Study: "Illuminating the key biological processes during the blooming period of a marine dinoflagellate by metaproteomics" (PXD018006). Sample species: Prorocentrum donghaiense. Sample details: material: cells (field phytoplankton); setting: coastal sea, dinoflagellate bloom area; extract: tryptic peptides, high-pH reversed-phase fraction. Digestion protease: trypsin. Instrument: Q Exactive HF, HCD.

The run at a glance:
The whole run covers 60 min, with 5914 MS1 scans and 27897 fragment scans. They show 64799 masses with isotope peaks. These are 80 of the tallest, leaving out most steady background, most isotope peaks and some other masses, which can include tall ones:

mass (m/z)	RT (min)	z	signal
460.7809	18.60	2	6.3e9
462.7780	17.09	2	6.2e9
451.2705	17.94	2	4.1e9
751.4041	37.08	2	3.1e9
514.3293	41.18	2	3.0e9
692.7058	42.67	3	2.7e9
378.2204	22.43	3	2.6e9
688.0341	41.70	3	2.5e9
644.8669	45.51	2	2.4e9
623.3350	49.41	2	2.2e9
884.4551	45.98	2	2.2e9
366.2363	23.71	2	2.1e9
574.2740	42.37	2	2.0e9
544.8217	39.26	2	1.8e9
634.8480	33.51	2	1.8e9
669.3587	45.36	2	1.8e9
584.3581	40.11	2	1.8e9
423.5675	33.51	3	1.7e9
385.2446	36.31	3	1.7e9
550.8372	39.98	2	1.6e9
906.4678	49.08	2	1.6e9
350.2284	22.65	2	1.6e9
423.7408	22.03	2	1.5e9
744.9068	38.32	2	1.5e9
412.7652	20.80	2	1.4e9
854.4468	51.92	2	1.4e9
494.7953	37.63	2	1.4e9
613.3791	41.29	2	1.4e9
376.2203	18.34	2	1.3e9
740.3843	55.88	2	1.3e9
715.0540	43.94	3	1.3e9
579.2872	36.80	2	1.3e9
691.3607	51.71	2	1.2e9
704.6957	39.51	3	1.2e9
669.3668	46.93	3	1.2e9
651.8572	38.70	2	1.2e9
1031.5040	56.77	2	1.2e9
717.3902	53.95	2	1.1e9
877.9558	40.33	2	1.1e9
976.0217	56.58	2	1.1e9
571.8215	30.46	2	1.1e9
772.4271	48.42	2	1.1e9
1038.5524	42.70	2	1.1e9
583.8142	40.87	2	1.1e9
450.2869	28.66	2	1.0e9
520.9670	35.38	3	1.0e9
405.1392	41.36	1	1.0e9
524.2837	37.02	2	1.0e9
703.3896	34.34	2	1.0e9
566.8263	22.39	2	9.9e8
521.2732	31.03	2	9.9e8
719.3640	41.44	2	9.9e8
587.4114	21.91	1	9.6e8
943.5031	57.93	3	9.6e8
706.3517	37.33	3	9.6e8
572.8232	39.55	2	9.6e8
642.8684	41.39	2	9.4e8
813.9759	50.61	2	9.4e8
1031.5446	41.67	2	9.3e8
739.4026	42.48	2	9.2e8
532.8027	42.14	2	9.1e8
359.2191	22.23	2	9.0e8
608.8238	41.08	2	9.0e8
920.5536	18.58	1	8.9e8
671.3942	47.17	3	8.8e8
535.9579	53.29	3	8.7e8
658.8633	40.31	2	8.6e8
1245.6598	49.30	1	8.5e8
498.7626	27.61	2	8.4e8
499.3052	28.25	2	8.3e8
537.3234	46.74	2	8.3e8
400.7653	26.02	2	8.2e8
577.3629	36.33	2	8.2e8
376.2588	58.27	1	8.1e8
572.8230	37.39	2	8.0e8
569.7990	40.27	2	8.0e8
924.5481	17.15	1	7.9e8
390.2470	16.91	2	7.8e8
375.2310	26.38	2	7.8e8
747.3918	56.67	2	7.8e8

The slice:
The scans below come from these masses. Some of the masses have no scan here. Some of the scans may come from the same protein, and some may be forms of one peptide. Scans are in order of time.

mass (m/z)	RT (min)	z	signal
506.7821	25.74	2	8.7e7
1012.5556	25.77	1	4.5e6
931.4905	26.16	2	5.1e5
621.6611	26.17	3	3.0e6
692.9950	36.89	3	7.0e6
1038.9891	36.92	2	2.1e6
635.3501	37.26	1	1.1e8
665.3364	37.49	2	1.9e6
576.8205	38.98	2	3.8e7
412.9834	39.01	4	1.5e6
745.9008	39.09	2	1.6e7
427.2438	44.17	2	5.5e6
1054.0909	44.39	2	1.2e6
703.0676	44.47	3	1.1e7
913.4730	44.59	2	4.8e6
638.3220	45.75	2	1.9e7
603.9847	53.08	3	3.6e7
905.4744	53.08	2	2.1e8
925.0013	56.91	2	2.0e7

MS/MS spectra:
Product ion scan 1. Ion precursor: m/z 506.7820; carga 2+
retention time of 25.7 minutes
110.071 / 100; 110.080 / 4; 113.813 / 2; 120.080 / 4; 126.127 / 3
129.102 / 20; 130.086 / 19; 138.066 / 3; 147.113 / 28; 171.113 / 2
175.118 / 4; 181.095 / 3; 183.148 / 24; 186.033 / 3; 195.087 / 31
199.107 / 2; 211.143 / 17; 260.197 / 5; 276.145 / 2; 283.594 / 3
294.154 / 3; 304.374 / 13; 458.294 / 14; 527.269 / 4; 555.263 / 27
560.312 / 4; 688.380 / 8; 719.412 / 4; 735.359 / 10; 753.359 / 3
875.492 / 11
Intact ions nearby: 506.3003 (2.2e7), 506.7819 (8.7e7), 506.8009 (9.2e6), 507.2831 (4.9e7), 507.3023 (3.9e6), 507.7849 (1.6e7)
Identified fragments: 147.113 y1 +K; 260.197 y2 +I; 458.294 y4 +PT; 719.412 y7 +GGF; 875.492 y9 +GV; 195.087 b2 +HG; 294.154 b3 +V; 555.263 b6 +GGF; 753.359 b8 +PT; 129.102 y1-H2O; 130.086 y1-NH3; 276.145 b3-H2O; 735.359 b8-H2O; 527.269 a6; 171.113 int PT-CO; 181.095 int PT-H2O; 199.107 int PT; 110.071 imm H; 120.080 imm F
Possible sequences:
1. HGVGGFPTIK, secure, 99%

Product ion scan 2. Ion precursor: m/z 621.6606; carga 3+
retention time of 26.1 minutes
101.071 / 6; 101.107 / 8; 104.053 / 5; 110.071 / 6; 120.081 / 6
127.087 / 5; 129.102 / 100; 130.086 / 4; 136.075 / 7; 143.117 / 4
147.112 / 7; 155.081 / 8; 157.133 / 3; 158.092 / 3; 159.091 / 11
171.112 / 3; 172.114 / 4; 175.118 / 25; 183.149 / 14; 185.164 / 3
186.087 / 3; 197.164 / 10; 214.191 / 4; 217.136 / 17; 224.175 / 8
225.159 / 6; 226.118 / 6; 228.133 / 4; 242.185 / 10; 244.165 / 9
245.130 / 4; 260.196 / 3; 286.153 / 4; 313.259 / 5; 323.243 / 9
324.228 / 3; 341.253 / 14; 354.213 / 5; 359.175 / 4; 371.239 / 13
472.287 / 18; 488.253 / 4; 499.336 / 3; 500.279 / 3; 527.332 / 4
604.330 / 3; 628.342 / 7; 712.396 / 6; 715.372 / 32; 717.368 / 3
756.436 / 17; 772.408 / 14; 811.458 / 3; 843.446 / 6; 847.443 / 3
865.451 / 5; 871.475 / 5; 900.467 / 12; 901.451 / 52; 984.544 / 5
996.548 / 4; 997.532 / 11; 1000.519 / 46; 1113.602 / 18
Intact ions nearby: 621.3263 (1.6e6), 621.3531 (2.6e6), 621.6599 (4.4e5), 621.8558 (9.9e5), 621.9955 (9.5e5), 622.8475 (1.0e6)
Identified fragments: 175.118 y1 +R; 472.287 y4 +PTV; 772.408 y7 +GGW; 843.446 y8 +A; 900.467 y9 +G; 242.185 b2 +KI; 865.451 b8; 158.092 y1-NH3; 228.133 y4-NH3(2+); 224.175 b2-H2O; 225.159 b2-NH3; 847.443 b8-H2O; 101.107 a1; 214.191 a2; 186.087 int GAG; 226.118 int PGA; 101.071 imm Q; 110.071 imm H; 159.091 imm W
Possible sequences:
1. KIHGVDQSPGAGGWPTVR at M+1, probable, 85%
2. KIHGVDQSPGAGGWTPVR at M+1, outside chance, 5%
These differ by one swap of neighbours.

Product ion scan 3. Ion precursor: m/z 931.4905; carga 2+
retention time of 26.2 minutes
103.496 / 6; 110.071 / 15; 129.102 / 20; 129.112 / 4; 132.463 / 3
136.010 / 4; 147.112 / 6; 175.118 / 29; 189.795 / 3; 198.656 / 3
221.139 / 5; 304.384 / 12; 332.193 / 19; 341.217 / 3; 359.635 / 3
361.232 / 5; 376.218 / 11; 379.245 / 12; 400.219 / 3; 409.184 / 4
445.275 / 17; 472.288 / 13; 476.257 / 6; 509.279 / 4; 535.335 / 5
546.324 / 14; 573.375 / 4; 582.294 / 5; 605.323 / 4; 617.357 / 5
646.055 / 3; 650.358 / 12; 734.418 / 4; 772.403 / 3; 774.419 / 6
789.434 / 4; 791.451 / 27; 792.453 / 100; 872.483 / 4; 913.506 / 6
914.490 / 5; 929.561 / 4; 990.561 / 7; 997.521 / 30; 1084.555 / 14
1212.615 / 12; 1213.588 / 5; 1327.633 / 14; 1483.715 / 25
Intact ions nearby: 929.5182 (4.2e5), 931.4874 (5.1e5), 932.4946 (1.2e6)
Identified fragments: 175.118 y1 +R; 472.288 y4 +PTV; 772.403 y7 +GGW; 997.521 y10 +PGA; 1084.555 y11 +S; 1212.615 y12 +Q; 1327.633 y13 +D; 1483.715 y15 +GV; 379.245 b3 +KIH; 535.335 b5 +GV; 650.358 b6 +D; 361.232 b3-H2O; 409.184 int HGVD; 110.071 imm H; 129.112 imm R
Possible sequences:
1. KIHGVDQSPGAGGWPTVR, probable, 90%

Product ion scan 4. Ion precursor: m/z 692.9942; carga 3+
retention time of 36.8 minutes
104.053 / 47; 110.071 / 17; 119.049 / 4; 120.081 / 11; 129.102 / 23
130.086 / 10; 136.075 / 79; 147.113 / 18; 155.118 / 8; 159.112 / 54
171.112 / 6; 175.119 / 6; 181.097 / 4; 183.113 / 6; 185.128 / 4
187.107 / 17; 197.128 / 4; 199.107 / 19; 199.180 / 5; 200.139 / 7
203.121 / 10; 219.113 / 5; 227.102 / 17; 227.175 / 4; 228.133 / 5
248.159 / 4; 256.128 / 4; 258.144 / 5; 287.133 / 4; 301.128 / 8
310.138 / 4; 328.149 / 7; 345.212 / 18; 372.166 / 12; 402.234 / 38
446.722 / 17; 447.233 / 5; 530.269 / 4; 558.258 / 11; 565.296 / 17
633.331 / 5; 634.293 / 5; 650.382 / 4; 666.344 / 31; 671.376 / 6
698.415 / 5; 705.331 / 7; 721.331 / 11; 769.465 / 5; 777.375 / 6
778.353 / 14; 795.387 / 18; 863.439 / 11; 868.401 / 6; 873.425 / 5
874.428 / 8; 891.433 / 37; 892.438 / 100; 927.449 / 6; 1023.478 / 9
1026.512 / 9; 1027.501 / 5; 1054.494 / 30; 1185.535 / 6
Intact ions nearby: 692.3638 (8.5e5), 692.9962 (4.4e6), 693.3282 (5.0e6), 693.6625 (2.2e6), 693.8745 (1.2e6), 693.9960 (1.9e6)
Identified fragments: 147.113 y1 +K; 248.159 y2 +T; 345.212 y3 +P; 402.234 y4 +G; 565.296 y5 +Y; 666.344 y6 +T; 795.387 y7 +E; 892.438 y8 +P; 446.722 y8(2+); 1023.478 y9 +M; 187.107 b2 +SV; 258.144 b3 +A; 721.331 b6 +YHY; 778.353 b7 +G; 891.433 b8 +L; 1054.494 b9 +Y; 1185.535 b10 +M; 129.102 y1-H2O; 130.086 y1-NH3; 777.375 y7-H2O; 874.428 y8-H2O; 873.425 b8-H2O; 159.112 a2; 863.439 a8; 171.112 int VA; 181.097 int PT-H2O; 199.107 int PT; 227.102 int PE; 256.128 int GPT; 301.128 int YH; 310.138 int PET-H2O; 328.149 int PET; 372.166 int AYH; 104.053 imm M; 110.071 imm H; 136.075 imm Y
Possible sequences:
1. SVAYHYGLYMPETYGPTK, secure, 99%

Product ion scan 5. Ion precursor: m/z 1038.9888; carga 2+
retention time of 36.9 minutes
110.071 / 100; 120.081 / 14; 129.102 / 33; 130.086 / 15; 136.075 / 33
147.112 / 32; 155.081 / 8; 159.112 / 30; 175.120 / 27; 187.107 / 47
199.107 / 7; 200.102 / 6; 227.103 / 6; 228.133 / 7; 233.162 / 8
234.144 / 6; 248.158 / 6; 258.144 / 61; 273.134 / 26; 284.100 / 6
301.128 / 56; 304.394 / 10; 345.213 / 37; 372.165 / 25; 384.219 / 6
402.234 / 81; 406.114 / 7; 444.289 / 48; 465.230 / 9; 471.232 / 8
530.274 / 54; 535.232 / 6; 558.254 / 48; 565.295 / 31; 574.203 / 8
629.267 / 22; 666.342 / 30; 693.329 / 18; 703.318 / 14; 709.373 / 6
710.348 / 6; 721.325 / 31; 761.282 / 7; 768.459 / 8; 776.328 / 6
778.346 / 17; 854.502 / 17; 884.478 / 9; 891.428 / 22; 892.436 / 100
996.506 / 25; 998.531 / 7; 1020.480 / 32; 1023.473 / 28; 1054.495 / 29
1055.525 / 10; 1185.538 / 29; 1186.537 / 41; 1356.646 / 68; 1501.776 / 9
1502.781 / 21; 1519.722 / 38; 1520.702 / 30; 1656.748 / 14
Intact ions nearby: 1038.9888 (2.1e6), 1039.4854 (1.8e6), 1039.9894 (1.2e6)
Same neutral mass as scan 4, in a different charge state and at about the same time. Recurring here: scan 4's y1, y2, y3, y4, y5, y6, y8 and y9.
Identified fragments: 147.112 y1 +K; 248.158 y2 +T; 345.213 y3 +P; 402.234 y4 +G; 565.295 y5 +Y; 666.342 y6 +T; 892.436 y8 +PE; 1023.473 y9 +M; 1186.537 y10 +Y; 1356.646 y12 +GL; 1519.722 y13 +Y; 1656.748 y14 +H; 187.107 b2 +SV; 258.144 b3 +A; 721.325 b6 +YHY; 778.346 b7 +G; 891.428 b8 +L; 1054.495 b9 +Y; 1185.538 b10 +M; 129.102 y1-H2O; 130.086 y1-NH3; 384.219 y4-H2O; 703.318 b6-H2O; 159.112 a2; 693.329 a6; 155.081 int GP; 199.107 int PT; 227.103 int PE; 273.134 int YH-CO; 301.128 int YH; 372.165 int AYH; 471.232 int VAYH; 110.071 imm H; 136.075 imm Y
Possible sequences:
1. SVAYHYGLYMPETYGPTK, secure, 99%

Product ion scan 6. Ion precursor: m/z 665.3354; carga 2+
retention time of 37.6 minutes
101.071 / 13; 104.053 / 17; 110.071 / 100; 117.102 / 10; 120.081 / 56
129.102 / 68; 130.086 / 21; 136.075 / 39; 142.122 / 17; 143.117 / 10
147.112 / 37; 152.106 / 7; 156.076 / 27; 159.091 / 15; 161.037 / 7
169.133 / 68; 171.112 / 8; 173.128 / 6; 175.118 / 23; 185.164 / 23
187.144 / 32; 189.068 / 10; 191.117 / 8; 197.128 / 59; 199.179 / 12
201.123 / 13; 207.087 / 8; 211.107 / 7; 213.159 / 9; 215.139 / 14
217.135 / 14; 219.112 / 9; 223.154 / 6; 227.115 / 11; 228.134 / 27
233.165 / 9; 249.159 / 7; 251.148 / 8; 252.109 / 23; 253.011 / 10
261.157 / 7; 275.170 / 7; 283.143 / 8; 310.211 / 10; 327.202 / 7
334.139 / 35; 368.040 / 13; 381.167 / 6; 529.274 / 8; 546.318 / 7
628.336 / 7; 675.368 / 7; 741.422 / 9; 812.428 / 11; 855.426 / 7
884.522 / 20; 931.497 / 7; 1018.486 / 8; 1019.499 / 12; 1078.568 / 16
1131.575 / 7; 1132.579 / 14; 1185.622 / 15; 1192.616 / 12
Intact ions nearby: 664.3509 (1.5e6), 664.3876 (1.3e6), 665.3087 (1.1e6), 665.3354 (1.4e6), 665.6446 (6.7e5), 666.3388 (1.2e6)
Identified fragments: 147.112 y1 +K; 529.274 y5; 628.336 y6 +V; 741.422 y7 +L; 189.068 b2 +MG; 129.102 y1-H2O; 130.086 y1-NH3; 104.053 imm M; 110.071 imm H; 159.091 imm W
Possible sequences:
1. MGVDWLVASSHK, favoured, 70%

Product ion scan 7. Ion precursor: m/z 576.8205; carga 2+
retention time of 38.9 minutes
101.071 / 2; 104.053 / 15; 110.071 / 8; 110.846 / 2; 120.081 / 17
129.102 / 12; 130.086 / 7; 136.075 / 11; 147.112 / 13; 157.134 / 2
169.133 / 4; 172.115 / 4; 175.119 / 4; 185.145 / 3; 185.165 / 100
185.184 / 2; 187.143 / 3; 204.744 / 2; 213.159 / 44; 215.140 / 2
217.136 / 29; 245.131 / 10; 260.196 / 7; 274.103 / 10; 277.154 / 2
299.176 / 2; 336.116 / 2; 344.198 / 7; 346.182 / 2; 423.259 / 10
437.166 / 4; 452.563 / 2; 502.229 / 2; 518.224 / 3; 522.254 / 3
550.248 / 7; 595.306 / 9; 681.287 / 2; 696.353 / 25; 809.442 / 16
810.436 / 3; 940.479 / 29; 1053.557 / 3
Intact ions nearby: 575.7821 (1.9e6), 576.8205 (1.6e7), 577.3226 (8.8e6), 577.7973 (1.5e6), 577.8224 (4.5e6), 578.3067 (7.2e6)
Identified fragments: 147.112 y1 +K; 260.196 y2 +L; 423.259 y3 +Y; 595.306 y5 +GD; 696.353 y6 +T; 809.442 y7 +I; 940.479 y8 +M; 1053.557 y9 +I; 213.159 b2 +VI; 344.198 b3 +M; 129.102 y1-H2O; 130.086 y1-NH3; 185.165 a2; 187.143 int IT-CO; 215.140 int IT; 217.136 int IM-CO; 245.131 int IM; 274.103 int TGD; 277.154 int YL; 336.116 int GDY; 437.166 int TGDY; 104.053 imm M; 136.075 imm Y
Possible sequences:
1. VIMITGDYLK, secure, 99%

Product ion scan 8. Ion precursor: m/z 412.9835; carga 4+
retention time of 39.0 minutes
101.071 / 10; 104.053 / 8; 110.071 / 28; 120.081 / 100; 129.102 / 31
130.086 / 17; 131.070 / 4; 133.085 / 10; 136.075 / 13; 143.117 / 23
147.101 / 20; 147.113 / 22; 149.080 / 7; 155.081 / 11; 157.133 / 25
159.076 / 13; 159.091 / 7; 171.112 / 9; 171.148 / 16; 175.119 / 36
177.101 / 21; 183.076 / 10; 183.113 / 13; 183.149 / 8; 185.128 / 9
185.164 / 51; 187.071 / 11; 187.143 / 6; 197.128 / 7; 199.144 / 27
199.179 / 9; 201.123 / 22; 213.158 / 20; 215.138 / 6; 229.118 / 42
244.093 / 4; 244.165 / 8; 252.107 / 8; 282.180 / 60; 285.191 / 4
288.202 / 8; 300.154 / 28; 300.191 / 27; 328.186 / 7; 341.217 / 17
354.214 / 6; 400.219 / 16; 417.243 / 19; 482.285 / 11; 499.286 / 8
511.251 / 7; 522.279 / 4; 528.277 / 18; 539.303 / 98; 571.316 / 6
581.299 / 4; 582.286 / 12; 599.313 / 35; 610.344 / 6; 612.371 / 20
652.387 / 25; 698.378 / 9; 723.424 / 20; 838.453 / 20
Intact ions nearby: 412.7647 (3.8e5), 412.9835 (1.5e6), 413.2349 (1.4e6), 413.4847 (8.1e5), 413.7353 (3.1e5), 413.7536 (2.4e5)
Identified fragments: 175.119 y1 +R; 288.202 y2 +I; 482.285 y4 +GH; 539.303 y5 +G; 652.387 y6 +I; 723.424 y7 +A; 838.453 y8 +D; 285.191 b3 +KGV; 400.219 b4 +D; 528.277 b5 +Q; 599.313 b6 +A; 698.378 b7 +V; 522.279 y5-NH3; 511.251 b5-NH3; 581.299 b6-H2O; 582.286 b6-NH3; 571.316 a6; 252.107 int GGH; 300.154 int LDA; 328.186 int VLD; 101.071 imm Q; 110.071 imm H
Possible sequences:
1. KGVDQAVLDAIGGHIR, secure, 99%

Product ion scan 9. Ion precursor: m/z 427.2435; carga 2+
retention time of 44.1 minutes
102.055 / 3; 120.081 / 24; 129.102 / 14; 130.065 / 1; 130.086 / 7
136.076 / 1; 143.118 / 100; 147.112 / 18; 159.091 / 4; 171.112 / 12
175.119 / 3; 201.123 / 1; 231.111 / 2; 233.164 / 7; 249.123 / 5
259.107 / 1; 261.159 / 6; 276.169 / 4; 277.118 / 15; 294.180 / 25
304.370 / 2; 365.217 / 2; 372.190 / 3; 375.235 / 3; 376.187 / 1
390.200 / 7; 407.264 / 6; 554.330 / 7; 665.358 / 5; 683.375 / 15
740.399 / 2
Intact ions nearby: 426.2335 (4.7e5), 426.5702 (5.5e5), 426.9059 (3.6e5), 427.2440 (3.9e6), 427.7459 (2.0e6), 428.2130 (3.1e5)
Identified fragments: 147.112 y1 +K; 294.180 y2 +F; 365.217 y3 +A; 740.399 y6 +DFL; 376.187 b3 +IDF; 129.102 y1-H2O; 130.086 y1-NH3; 276.169 y2-H2O; 201.123 a2; 120.081 imm F
Possible sequences:
1. IDFLAFK, favoured, 65%
2. LFAEVFK, outside chance, 15%
3. IDAFLFK, outside chance, 10%
More than one sequence is compatible with the scan.

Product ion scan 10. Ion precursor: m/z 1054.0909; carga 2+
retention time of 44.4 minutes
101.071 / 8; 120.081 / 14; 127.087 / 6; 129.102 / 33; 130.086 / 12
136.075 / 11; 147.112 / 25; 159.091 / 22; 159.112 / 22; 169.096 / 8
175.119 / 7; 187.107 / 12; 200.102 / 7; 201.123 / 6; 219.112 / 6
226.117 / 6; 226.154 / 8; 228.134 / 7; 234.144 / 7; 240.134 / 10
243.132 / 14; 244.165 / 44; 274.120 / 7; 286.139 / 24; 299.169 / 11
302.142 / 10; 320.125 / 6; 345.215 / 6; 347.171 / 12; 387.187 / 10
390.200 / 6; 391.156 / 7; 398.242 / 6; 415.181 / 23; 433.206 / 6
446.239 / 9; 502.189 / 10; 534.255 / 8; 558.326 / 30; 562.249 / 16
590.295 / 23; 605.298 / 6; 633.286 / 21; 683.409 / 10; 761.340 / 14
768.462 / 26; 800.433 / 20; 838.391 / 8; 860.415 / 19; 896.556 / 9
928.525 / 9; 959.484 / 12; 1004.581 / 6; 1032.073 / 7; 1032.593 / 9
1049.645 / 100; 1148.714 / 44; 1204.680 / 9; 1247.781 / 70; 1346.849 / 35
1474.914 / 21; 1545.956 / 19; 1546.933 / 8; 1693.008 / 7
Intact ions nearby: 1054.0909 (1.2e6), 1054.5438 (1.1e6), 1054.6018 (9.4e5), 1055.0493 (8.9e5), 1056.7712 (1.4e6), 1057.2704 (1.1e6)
Identified fragments: 147.112 y1 +K; 244.165 y2 +P; 345.215 y3 +T; 683.409 y7; 1049.645 y10 +PLR; 1148.714 y11 +V; 1247.781 y12 +V; 1346.849 y13 +V; 1474.914 y14 +Q; 1545.956 y15 +A; 1693.008 y16 +F; 286.139 b3 +GDI; 415.181 b4 +E; 562.249 b5 +F; 633.286 b6 +A; 761.340 b7 +Q; 860.415 b8 +V; 959.484 b9 +V; 129.102 y1-H2O; 130.086 y1-NH3; 226.154 y2-H2O; 398.242 y4-H2O; 387.187 a4; 534.255 a5; 200.102 int AQ; 219.112 int FA; 228.134 int QV; 243.132 int IE; 299.169 int AQV; 347.171 int FAQ; 390.200 int IEF; 446.239 int FAQV; 101.071 imm Q; 120.081 imm F
Possible sequences:
1. GDIEFAQVVVPLRPGLATPK, probable, 90%

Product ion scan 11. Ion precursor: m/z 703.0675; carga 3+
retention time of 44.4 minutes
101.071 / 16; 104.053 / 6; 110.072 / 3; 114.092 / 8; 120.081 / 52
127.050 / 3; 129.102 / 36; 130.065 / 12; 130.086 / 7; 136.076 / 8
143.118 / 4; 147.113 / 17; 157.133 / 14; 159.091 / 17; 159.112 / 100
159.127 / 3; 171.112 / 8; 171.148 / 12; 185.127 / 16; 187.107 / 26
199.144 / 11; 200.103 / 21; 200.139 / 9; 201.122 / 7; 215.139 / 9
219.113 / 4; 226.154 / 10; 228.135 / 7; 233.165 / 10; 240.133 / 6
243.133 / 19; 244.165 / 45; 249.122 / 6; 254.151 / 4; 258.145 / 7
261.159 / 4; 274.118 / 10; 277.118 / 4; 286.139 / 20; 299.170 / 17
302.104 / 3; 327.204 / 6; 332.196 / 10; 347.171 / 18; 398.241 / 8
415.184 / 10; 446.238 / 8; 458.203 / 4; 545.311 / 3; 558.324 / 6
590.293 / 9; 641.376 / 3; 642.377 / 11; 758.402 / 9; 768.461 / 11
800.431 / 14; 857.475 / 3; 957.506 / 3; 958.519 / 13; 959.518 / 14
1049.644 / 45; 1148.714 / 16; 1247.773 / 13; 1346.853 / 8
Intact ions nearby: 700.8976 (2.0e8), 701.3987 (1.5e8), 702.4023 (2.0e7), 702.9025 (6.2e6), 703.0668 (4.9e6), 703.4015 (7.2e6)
Same neutral mass as scan 10, in a different charge state and at about the same time. Recurring here: that scan's b3, b4, y1, y2, y10, y11, y12 and y13.
Identified fragments: 147.113 y1 +K; 244.165 y2 +P; 1049.644 y10; 1148.714 y11 +V; 1247.773 y12 +V; 1346.853 y13 +V; 286.139 b3 +GDI; 415.184 b4 +E; 129.102 y1-H2O; 130.086 y1-NH3; 226.154 y2-H2O; 327.204 y3-H2O; 398.241 y4-H2O; 258.145 a3; 299.170 int AQV; 347.171 int FAQ; 446.238 int FAQV; 101.071 imm Q; 120.081 imm F
Possible sequences:
1. GDIEFAQVVVPLRPGLATPK, probable, 90%

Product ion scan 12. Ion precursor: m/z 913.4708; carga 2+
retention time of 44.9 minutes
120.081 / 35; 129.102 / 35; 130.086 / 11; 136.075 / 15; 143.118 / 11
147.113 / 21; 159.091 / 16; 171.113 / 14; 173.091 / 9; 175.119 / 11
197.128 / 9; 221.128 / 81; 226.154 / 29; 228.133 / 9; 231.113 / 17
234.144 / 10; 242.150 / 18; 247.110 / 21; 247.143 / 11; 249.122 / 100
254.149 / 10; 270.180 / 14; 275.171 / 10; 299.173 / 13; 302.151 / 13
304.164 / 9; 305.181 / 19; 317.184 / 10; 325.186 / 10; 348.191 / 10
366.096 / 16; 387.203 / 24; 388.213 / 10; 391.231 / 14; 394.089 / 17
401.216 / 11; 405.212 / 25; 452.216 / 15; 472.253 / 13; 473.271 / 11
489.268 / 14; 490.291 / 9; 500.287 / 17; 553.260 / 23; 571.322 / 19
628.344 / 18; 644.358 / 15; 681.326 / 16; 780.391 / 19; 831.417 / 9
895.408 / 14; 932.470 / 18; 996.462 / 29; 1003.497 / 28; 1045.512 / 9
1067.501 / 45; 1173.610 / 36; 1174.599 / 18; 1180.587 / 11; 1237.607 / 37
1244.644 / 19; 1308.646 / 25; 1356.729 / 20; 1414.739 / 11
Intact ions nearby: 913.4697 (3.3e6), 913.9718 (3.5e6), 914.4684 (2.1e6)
Identified fragments: 147.113 y1 +K; 234.144 y2 +S; 305.181 y3 +A; 452.216 y4 +M(ox); 553.260 y5 +T; 681.326 y6 +Q; 780.391 y7 +V; 895.408 y8 +D; 996.462 y9 +T; 1067.501 y10 +A; 1180.587 y11 +L; 1237.607 y12 +G; 1308.646 y13 +A; 249.122 b2 +TF; 348.191 b3 +V; 405.212 b4 +G; 129.102 y1-H2O; 130.086 y1-NH3; 489.268 y5-CH4SO; 831.417 y8-CH4SO; 932.470 y9-CH4SO; 1003.497 y10-CH4SO; 1173.610 y12-CH4SO; 1244.644 y13-CH4SO; 231.113 b2-H2O; 387.203 b4-H2O; 500.287 b5-H2O; 571.322 b6-H2O; 628.344 b7-H2O; 221.128 a2; 143.118 int GL-CO; 171.113 int GL; 173.091 int AT; 228.133 int VQ; 242.150 int GLA; 247.143 int FV; 270.180 int VGL; 299.173 int GLAG; 304.164 int FVG; 120.081 imm F
Possible sequences:
1. TFVGLAGLATDVQTM(ox)ASK, secure, 99%

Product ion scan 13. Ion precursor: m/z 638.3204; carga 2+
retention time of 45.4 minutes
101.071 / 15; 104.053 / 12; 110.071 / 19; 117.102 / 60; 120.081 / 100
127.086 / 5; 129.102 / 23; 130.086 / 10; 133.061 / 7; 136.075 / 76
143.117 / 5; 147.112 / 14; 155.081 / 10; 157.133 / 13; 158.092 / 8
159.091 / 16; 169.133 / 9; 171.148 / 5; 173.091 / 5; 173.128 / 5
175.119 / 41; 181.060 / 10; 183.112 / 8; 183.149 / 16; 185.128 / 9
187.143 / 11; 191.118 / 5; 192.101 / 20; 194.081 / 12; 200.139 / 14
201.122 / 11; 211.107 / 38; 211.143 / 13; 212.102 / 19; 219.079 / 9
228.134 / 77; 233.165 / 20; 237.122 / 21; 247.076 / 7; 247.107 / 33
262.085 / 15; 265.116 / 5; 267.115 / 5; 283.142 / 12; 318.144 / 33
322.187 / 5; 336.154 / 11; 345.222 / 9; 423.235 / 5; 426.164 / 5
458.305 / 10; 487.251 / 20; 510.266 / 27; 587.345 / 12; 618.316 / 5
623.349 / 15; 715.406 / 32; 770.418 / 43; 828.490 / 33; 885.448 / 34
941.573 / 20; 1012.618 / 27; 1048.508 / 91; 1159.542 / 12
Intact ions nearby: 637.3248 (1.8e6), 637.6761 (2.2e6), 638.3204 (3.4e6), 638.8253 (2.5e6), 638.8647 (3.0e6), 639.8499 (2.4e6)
Identified fragments: 175.119 y1 +R; 322.187 y2 +F; 423.235 y3 +T; 510.266 y4 +S; 623.349 y5 +L; 770.418 y6 +F; 885.448 y7 +D; 1048.508 y8 +Y; 228.134 b2 +VQ; 158.092 y1-NH3; 1159.542 y9-NH3; 211.107 b2-NH3; 200.139 a2; 173.128 int LS-CO; 183.112 int LS-H2O; 201.122 int LS; 318.144 int STF-H2O; 336.154 int STF; 426.164 int YDF; 101.071 imm Q; 120.081 imm F; 136.075 imm Y
Possible sequences:
1. VQYDFLSTFR, secure, 99%

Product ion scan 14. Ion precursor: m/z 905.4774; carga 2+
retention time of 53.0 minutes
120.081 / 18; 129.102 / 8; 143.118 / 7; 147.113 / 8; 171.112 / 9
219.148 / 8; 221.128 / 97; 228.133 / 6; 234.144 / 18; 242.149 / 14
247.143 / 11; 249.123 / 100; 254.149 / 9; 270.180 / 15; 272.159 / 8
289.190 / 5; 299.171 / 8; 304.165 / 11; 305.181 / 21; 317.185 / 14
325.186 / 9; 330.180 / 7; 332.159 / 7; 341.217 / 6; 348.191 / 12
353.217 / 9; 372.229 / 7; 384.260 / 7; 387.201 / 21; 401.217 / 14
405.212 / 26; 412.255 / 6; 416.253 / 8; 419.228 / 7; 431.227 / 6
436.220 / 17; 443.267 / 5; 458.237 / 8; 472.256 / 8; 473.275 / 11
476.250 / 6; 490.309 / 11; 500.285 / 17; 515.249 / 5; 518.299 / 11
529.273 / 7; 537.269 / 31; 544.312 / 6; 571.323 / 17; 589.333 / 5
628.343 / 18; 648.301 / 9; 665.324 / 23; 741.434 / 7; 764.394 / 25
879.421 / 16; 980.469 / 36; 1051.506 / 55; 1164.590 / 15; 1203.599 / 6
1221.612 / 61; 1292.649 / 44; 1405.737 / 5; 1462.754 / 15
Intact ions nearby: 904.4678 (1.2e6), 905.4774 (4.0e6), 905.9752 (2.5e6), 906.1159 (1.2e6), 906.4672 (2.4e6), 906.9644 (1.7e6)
Against scan 12, this peptide measures about 15.99 Da lighter. Recurring here: that scan's b2, b3, b4, y1, y2 and y3. Moved by the same mass: that scan's y4 to 436.220, y5 to 537.269, y6 to 665.324, y7 to 764.394, y8 to 879.421.
Identified fragments: 147.113 y1 +K; 234.144 y2 +S; 305.181 y3 +A; 436.220 y4 +M; 537.269 y5 +T; 665.324 y6 +Q; 764.394 y7 +V; 879.421 y8 +D; 980.469 y9 +T; 1051.506 y10 +A; 1164.590 y11 +L; 1221.612 y12 +G; 1292.649 y13 +A; 1405.737 y14 +L; 1462.754 y15 +G; 249.123 b2 +TF; 348.191 b3 +V; 405.212 b4 +G; 518.299 b5 +L; 589.333 b6 +A; 129.102 y1-H2O; 648.301 y6-NH3; 1203.599 y12-H2O; 330.180 b3-H2O; 387.201 b4-H2O; 500.285 b5-H2O; 571.323 b6-H2O; 628.343 b7-H2O; 741.434 b8-H2O; 221.128 a2; 143.118 int GL-CO; 171.112 int GL; 219.148 int FV-CO; 228.133 int VQ; 242.149 int GLA; 247.143 int FV; 270.180 int VGL; 299.171 int GLAG; 304.165 int FVG; 341.217 int VGLA; 120.081 imm F
Possible sequences:
1. TFVGLAGLATDVQTMASK, secure, 99%

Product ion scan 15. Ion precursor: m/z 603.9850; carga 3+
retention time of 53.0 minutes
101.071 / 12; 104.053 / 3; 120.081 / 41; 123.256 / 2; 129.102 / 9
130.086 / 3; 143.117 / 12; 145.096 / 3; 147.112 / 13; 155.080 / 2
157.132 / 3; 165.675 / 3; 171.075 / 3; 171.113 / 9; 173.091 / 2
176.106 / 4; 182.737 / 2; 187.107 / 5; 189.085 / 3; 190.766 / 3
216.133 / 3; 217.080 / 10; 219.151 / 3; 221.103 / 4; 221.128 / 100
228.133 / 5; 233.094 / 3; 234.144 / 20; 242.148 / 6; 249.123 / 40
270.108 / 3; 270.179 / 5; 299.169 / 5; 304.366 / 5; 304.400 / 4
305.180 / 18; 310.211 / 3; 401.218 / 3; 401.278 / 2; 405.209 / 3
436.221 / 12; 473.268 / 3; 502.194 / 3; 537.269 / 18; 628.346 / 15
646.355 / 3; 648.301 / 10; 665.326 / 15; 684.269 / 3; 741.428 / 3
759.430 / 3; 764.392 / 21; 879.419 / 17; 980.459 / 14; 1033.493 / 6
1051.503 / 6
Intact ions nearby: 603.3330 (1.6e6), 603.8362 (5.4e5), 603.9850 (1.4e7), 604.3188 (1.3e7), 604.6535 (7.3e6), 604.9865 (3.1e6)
The same neutral mass as scan 14, in a different charge state and at about the same time. Shared peaks include that scan's y3, y4, y5, y6, y7, y8, y9 and y10.
Identified fragments: 147.112 y1 +K; 234.144 y2 +S; 305.180 y3 +A; 436.221 y4 +M; 537.269 y5 +T; 665.326 y6 +Q; 764.392 y7 +V; 879.419 y8 +D; 980.459 y9 +T; 1051.503 y10 +A; 249.123 b2 +TF; 405.209 b4 +VG; 646.355 b7 +LAG; 759.430 b8 +L; 129.102 y1-H2O; 130.086 y1-NH3; 216.133 y2-H2O; 648.301 y6-NH3; 1033.493 y10-H2O; 628.346 b7-H2O; 741.428 b8-H2O; 221.128 a2; 143.117 int GL-CO; 145.096 int AT-CO; 155.080 int AT-H2O; 171.113 int GL; 173.091 int AT; 189.085 int TD-CO; 217.080 int TD; 228.133 int VQ; 233.094 int TM; 242.148 int GLA; 270.179 int VGL; 299.169 int GLAG; 101.071 imm Q; 104.053 imm M; 120.081 imm F
Possible sequences:
1. TFVGLAGLATDVQTMASK, secure, 99%

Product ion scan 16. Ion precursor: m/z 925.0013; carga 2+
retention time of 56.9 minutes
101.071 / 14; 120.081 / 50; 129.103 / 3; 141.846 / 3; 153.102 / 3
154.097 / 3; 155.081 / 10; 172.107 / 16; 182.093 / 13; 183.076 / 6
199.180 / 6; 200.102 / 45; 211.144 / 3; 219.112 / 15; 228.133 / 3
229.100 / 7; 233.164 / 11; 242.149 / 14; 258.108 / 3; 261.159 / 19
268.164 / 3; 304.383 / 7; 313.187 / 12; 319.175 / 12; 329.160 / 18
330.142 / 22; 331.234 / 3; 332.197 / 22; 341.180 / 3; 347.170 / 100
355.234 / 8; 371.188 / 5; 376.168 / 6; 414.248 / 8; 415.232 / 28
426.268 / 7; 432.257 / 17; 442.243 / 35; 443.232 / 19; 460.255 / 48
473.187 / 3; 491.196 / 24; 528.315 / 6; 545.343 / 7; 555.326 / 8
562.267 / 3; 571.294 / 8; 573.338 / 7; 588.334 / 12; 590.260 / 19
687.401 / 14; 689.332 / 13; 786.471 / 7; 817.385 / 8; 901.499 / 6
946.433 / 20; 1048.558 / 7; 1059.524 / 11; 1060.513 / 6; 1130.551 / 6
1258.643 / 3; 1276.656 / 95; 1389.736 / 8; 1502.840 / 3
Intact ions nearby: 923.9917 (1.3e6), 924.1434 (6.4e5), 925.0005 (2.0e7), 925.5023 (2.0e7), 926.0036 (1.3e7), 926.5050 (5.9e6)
Identified fragments: 331.234 y3 +LAK; 588.334 y5 +QE; 687.401 y6 +V; 786.471 y7 +V; 901.499 y8 +D; 1048.558 y9 +F; 1276.656 y11 +PM; 1502.840 y13 +LI; 200.102 b2 +QA; 347.170 b3 +F; 460.255 b4 +L; 573.338 b5 +I; 129.103 y1-H2O; 1258.643 y11-H2O; 182.093 b2-H2O; 183.076 b2-NH3; 329.160 b3-H2O; 330.142 b3-NH3; 442.243 b4-H2O; 443.232 b4-NH3; 555.326 b5-H2O; 101.071 a1; 172.107 a2; 319.175 a3; 432.257 a4; 545.343 a5; 211.144 int IP; 219.112 int AF; 228.133 int VQ; 229.100 int PM; 233.164 int FL-CO; 258.108 int QE; 261.159 int FL; 332.197 int AFL; 376.168 int PMF; 491.196 int PMFD; 590.260 int PMFDV; 689.332 int PMFDVV; 120.081 imm F
Possible sequences:
1. QAFLIPMFDVVQELAK, secure, 99%

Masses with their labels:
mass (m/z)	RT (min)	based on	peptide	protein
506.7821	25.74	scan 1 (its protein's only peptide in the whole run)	HGVGGFPTIK	Thioredoxin domain-containing protein (A0ABN9WG22) (rests on one peptide)
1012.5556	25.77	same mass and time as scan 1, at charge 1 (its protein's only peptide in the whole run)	HGVGGFPTIK	Thioredoxin domain-containing protein (A0ABN9WG22) (rests on one peptide)
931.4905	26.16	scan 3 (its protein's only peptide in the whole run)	KIHGVDQSPGAGGWPTVR	Uncharacterized protein (A0ABN9YIH1) (rests on one peptide)
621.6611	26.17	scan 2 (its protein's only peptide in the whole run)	KIHGVDQSPGAGGWPTVR at M+1	Uncharacterized protein (A0ABN9YIH1) (rests on one peptide)
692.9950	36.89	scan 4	SVAYHYGLYMPETYGPTK	Uncharacterized protein (A0ABN9X1I9)
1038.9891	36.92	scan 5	SVAYHYGLYMPETYGPTK	Uncharacterized protein (A0ABN9X1I9)
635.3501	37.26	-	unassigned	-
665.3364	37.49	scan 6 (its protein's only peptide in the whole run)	MGVDWLVASSHK (uncertain)	cysteine desulfurase (A0ABN9V3V7), if the peptide is right (rests on one peptide)
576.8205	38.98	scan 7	VIMITGDYLK	P-type Ca(2+) transporter (A0ABN9SUV8)
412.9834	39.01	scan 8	KGVDQAVLDAIGGHIR	P-type Ca(2+) transporter (A0ABN9SUV8)
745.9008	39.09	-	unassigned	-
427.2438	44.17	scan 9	IDFLAFK (uncertain)	GMP phosphodiesterase delta subunit domain-containing protein (A0ABN9VCH6), if the peptide is right
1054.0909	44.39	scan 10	GDIEFAQVVVPLRPGLATPK	Uncharacterized protein (A0ABN9YEN6)
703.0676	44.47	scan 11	GDIEFAQVVVPLRPGLATPK	Uncharacterized protein (A0ABN9YEN6)
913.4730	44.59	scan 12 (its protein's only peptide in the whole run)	TFVGLAGLATDVQTM(ox)ASK	Proteasome subunit beta (A0ABN9PBW5) (rests on one peptide)
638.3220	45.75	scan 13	VQYDFLSTFR	Uncharacterized protein (A0ABN9YEN6)
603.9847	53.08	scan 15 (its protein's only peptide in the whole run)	TFVGLAGLATDVQTMASK	Proteasome subunit beta (A0ABN9PBW5) (rests on one peptide)
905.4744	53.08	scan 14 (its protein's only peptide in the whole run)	TFVGLAGLATDVQTMASK	Proteasome subunit beta (A0ABN9PBW5) (rests on one peptide)
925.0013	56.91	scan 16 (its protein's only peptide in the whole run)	QAFLIPMFDVVQELAK	Cytokinin riboside 5'-monophosphate phosphoribohydrolase (A0ABN9X0Q8) (rests on one peptide)

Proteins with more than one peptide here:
- Scans 7 and 8: 2 peptides of P-type Ca(2+) transporter (PCOR1329_LOCUS32788, A0ABN9SUV8, Prorocentrum cordatum). These scans cover residues 565-590 of its 1063 residues.
- Scans 10, 11 and 13: 2 peptides of Uncharacterized protein (PCOR1329_LOCUS83699, A0ABN9YEN6, Prorocentrum cordatum). These scans cover residues 235-264 of its 310 residues.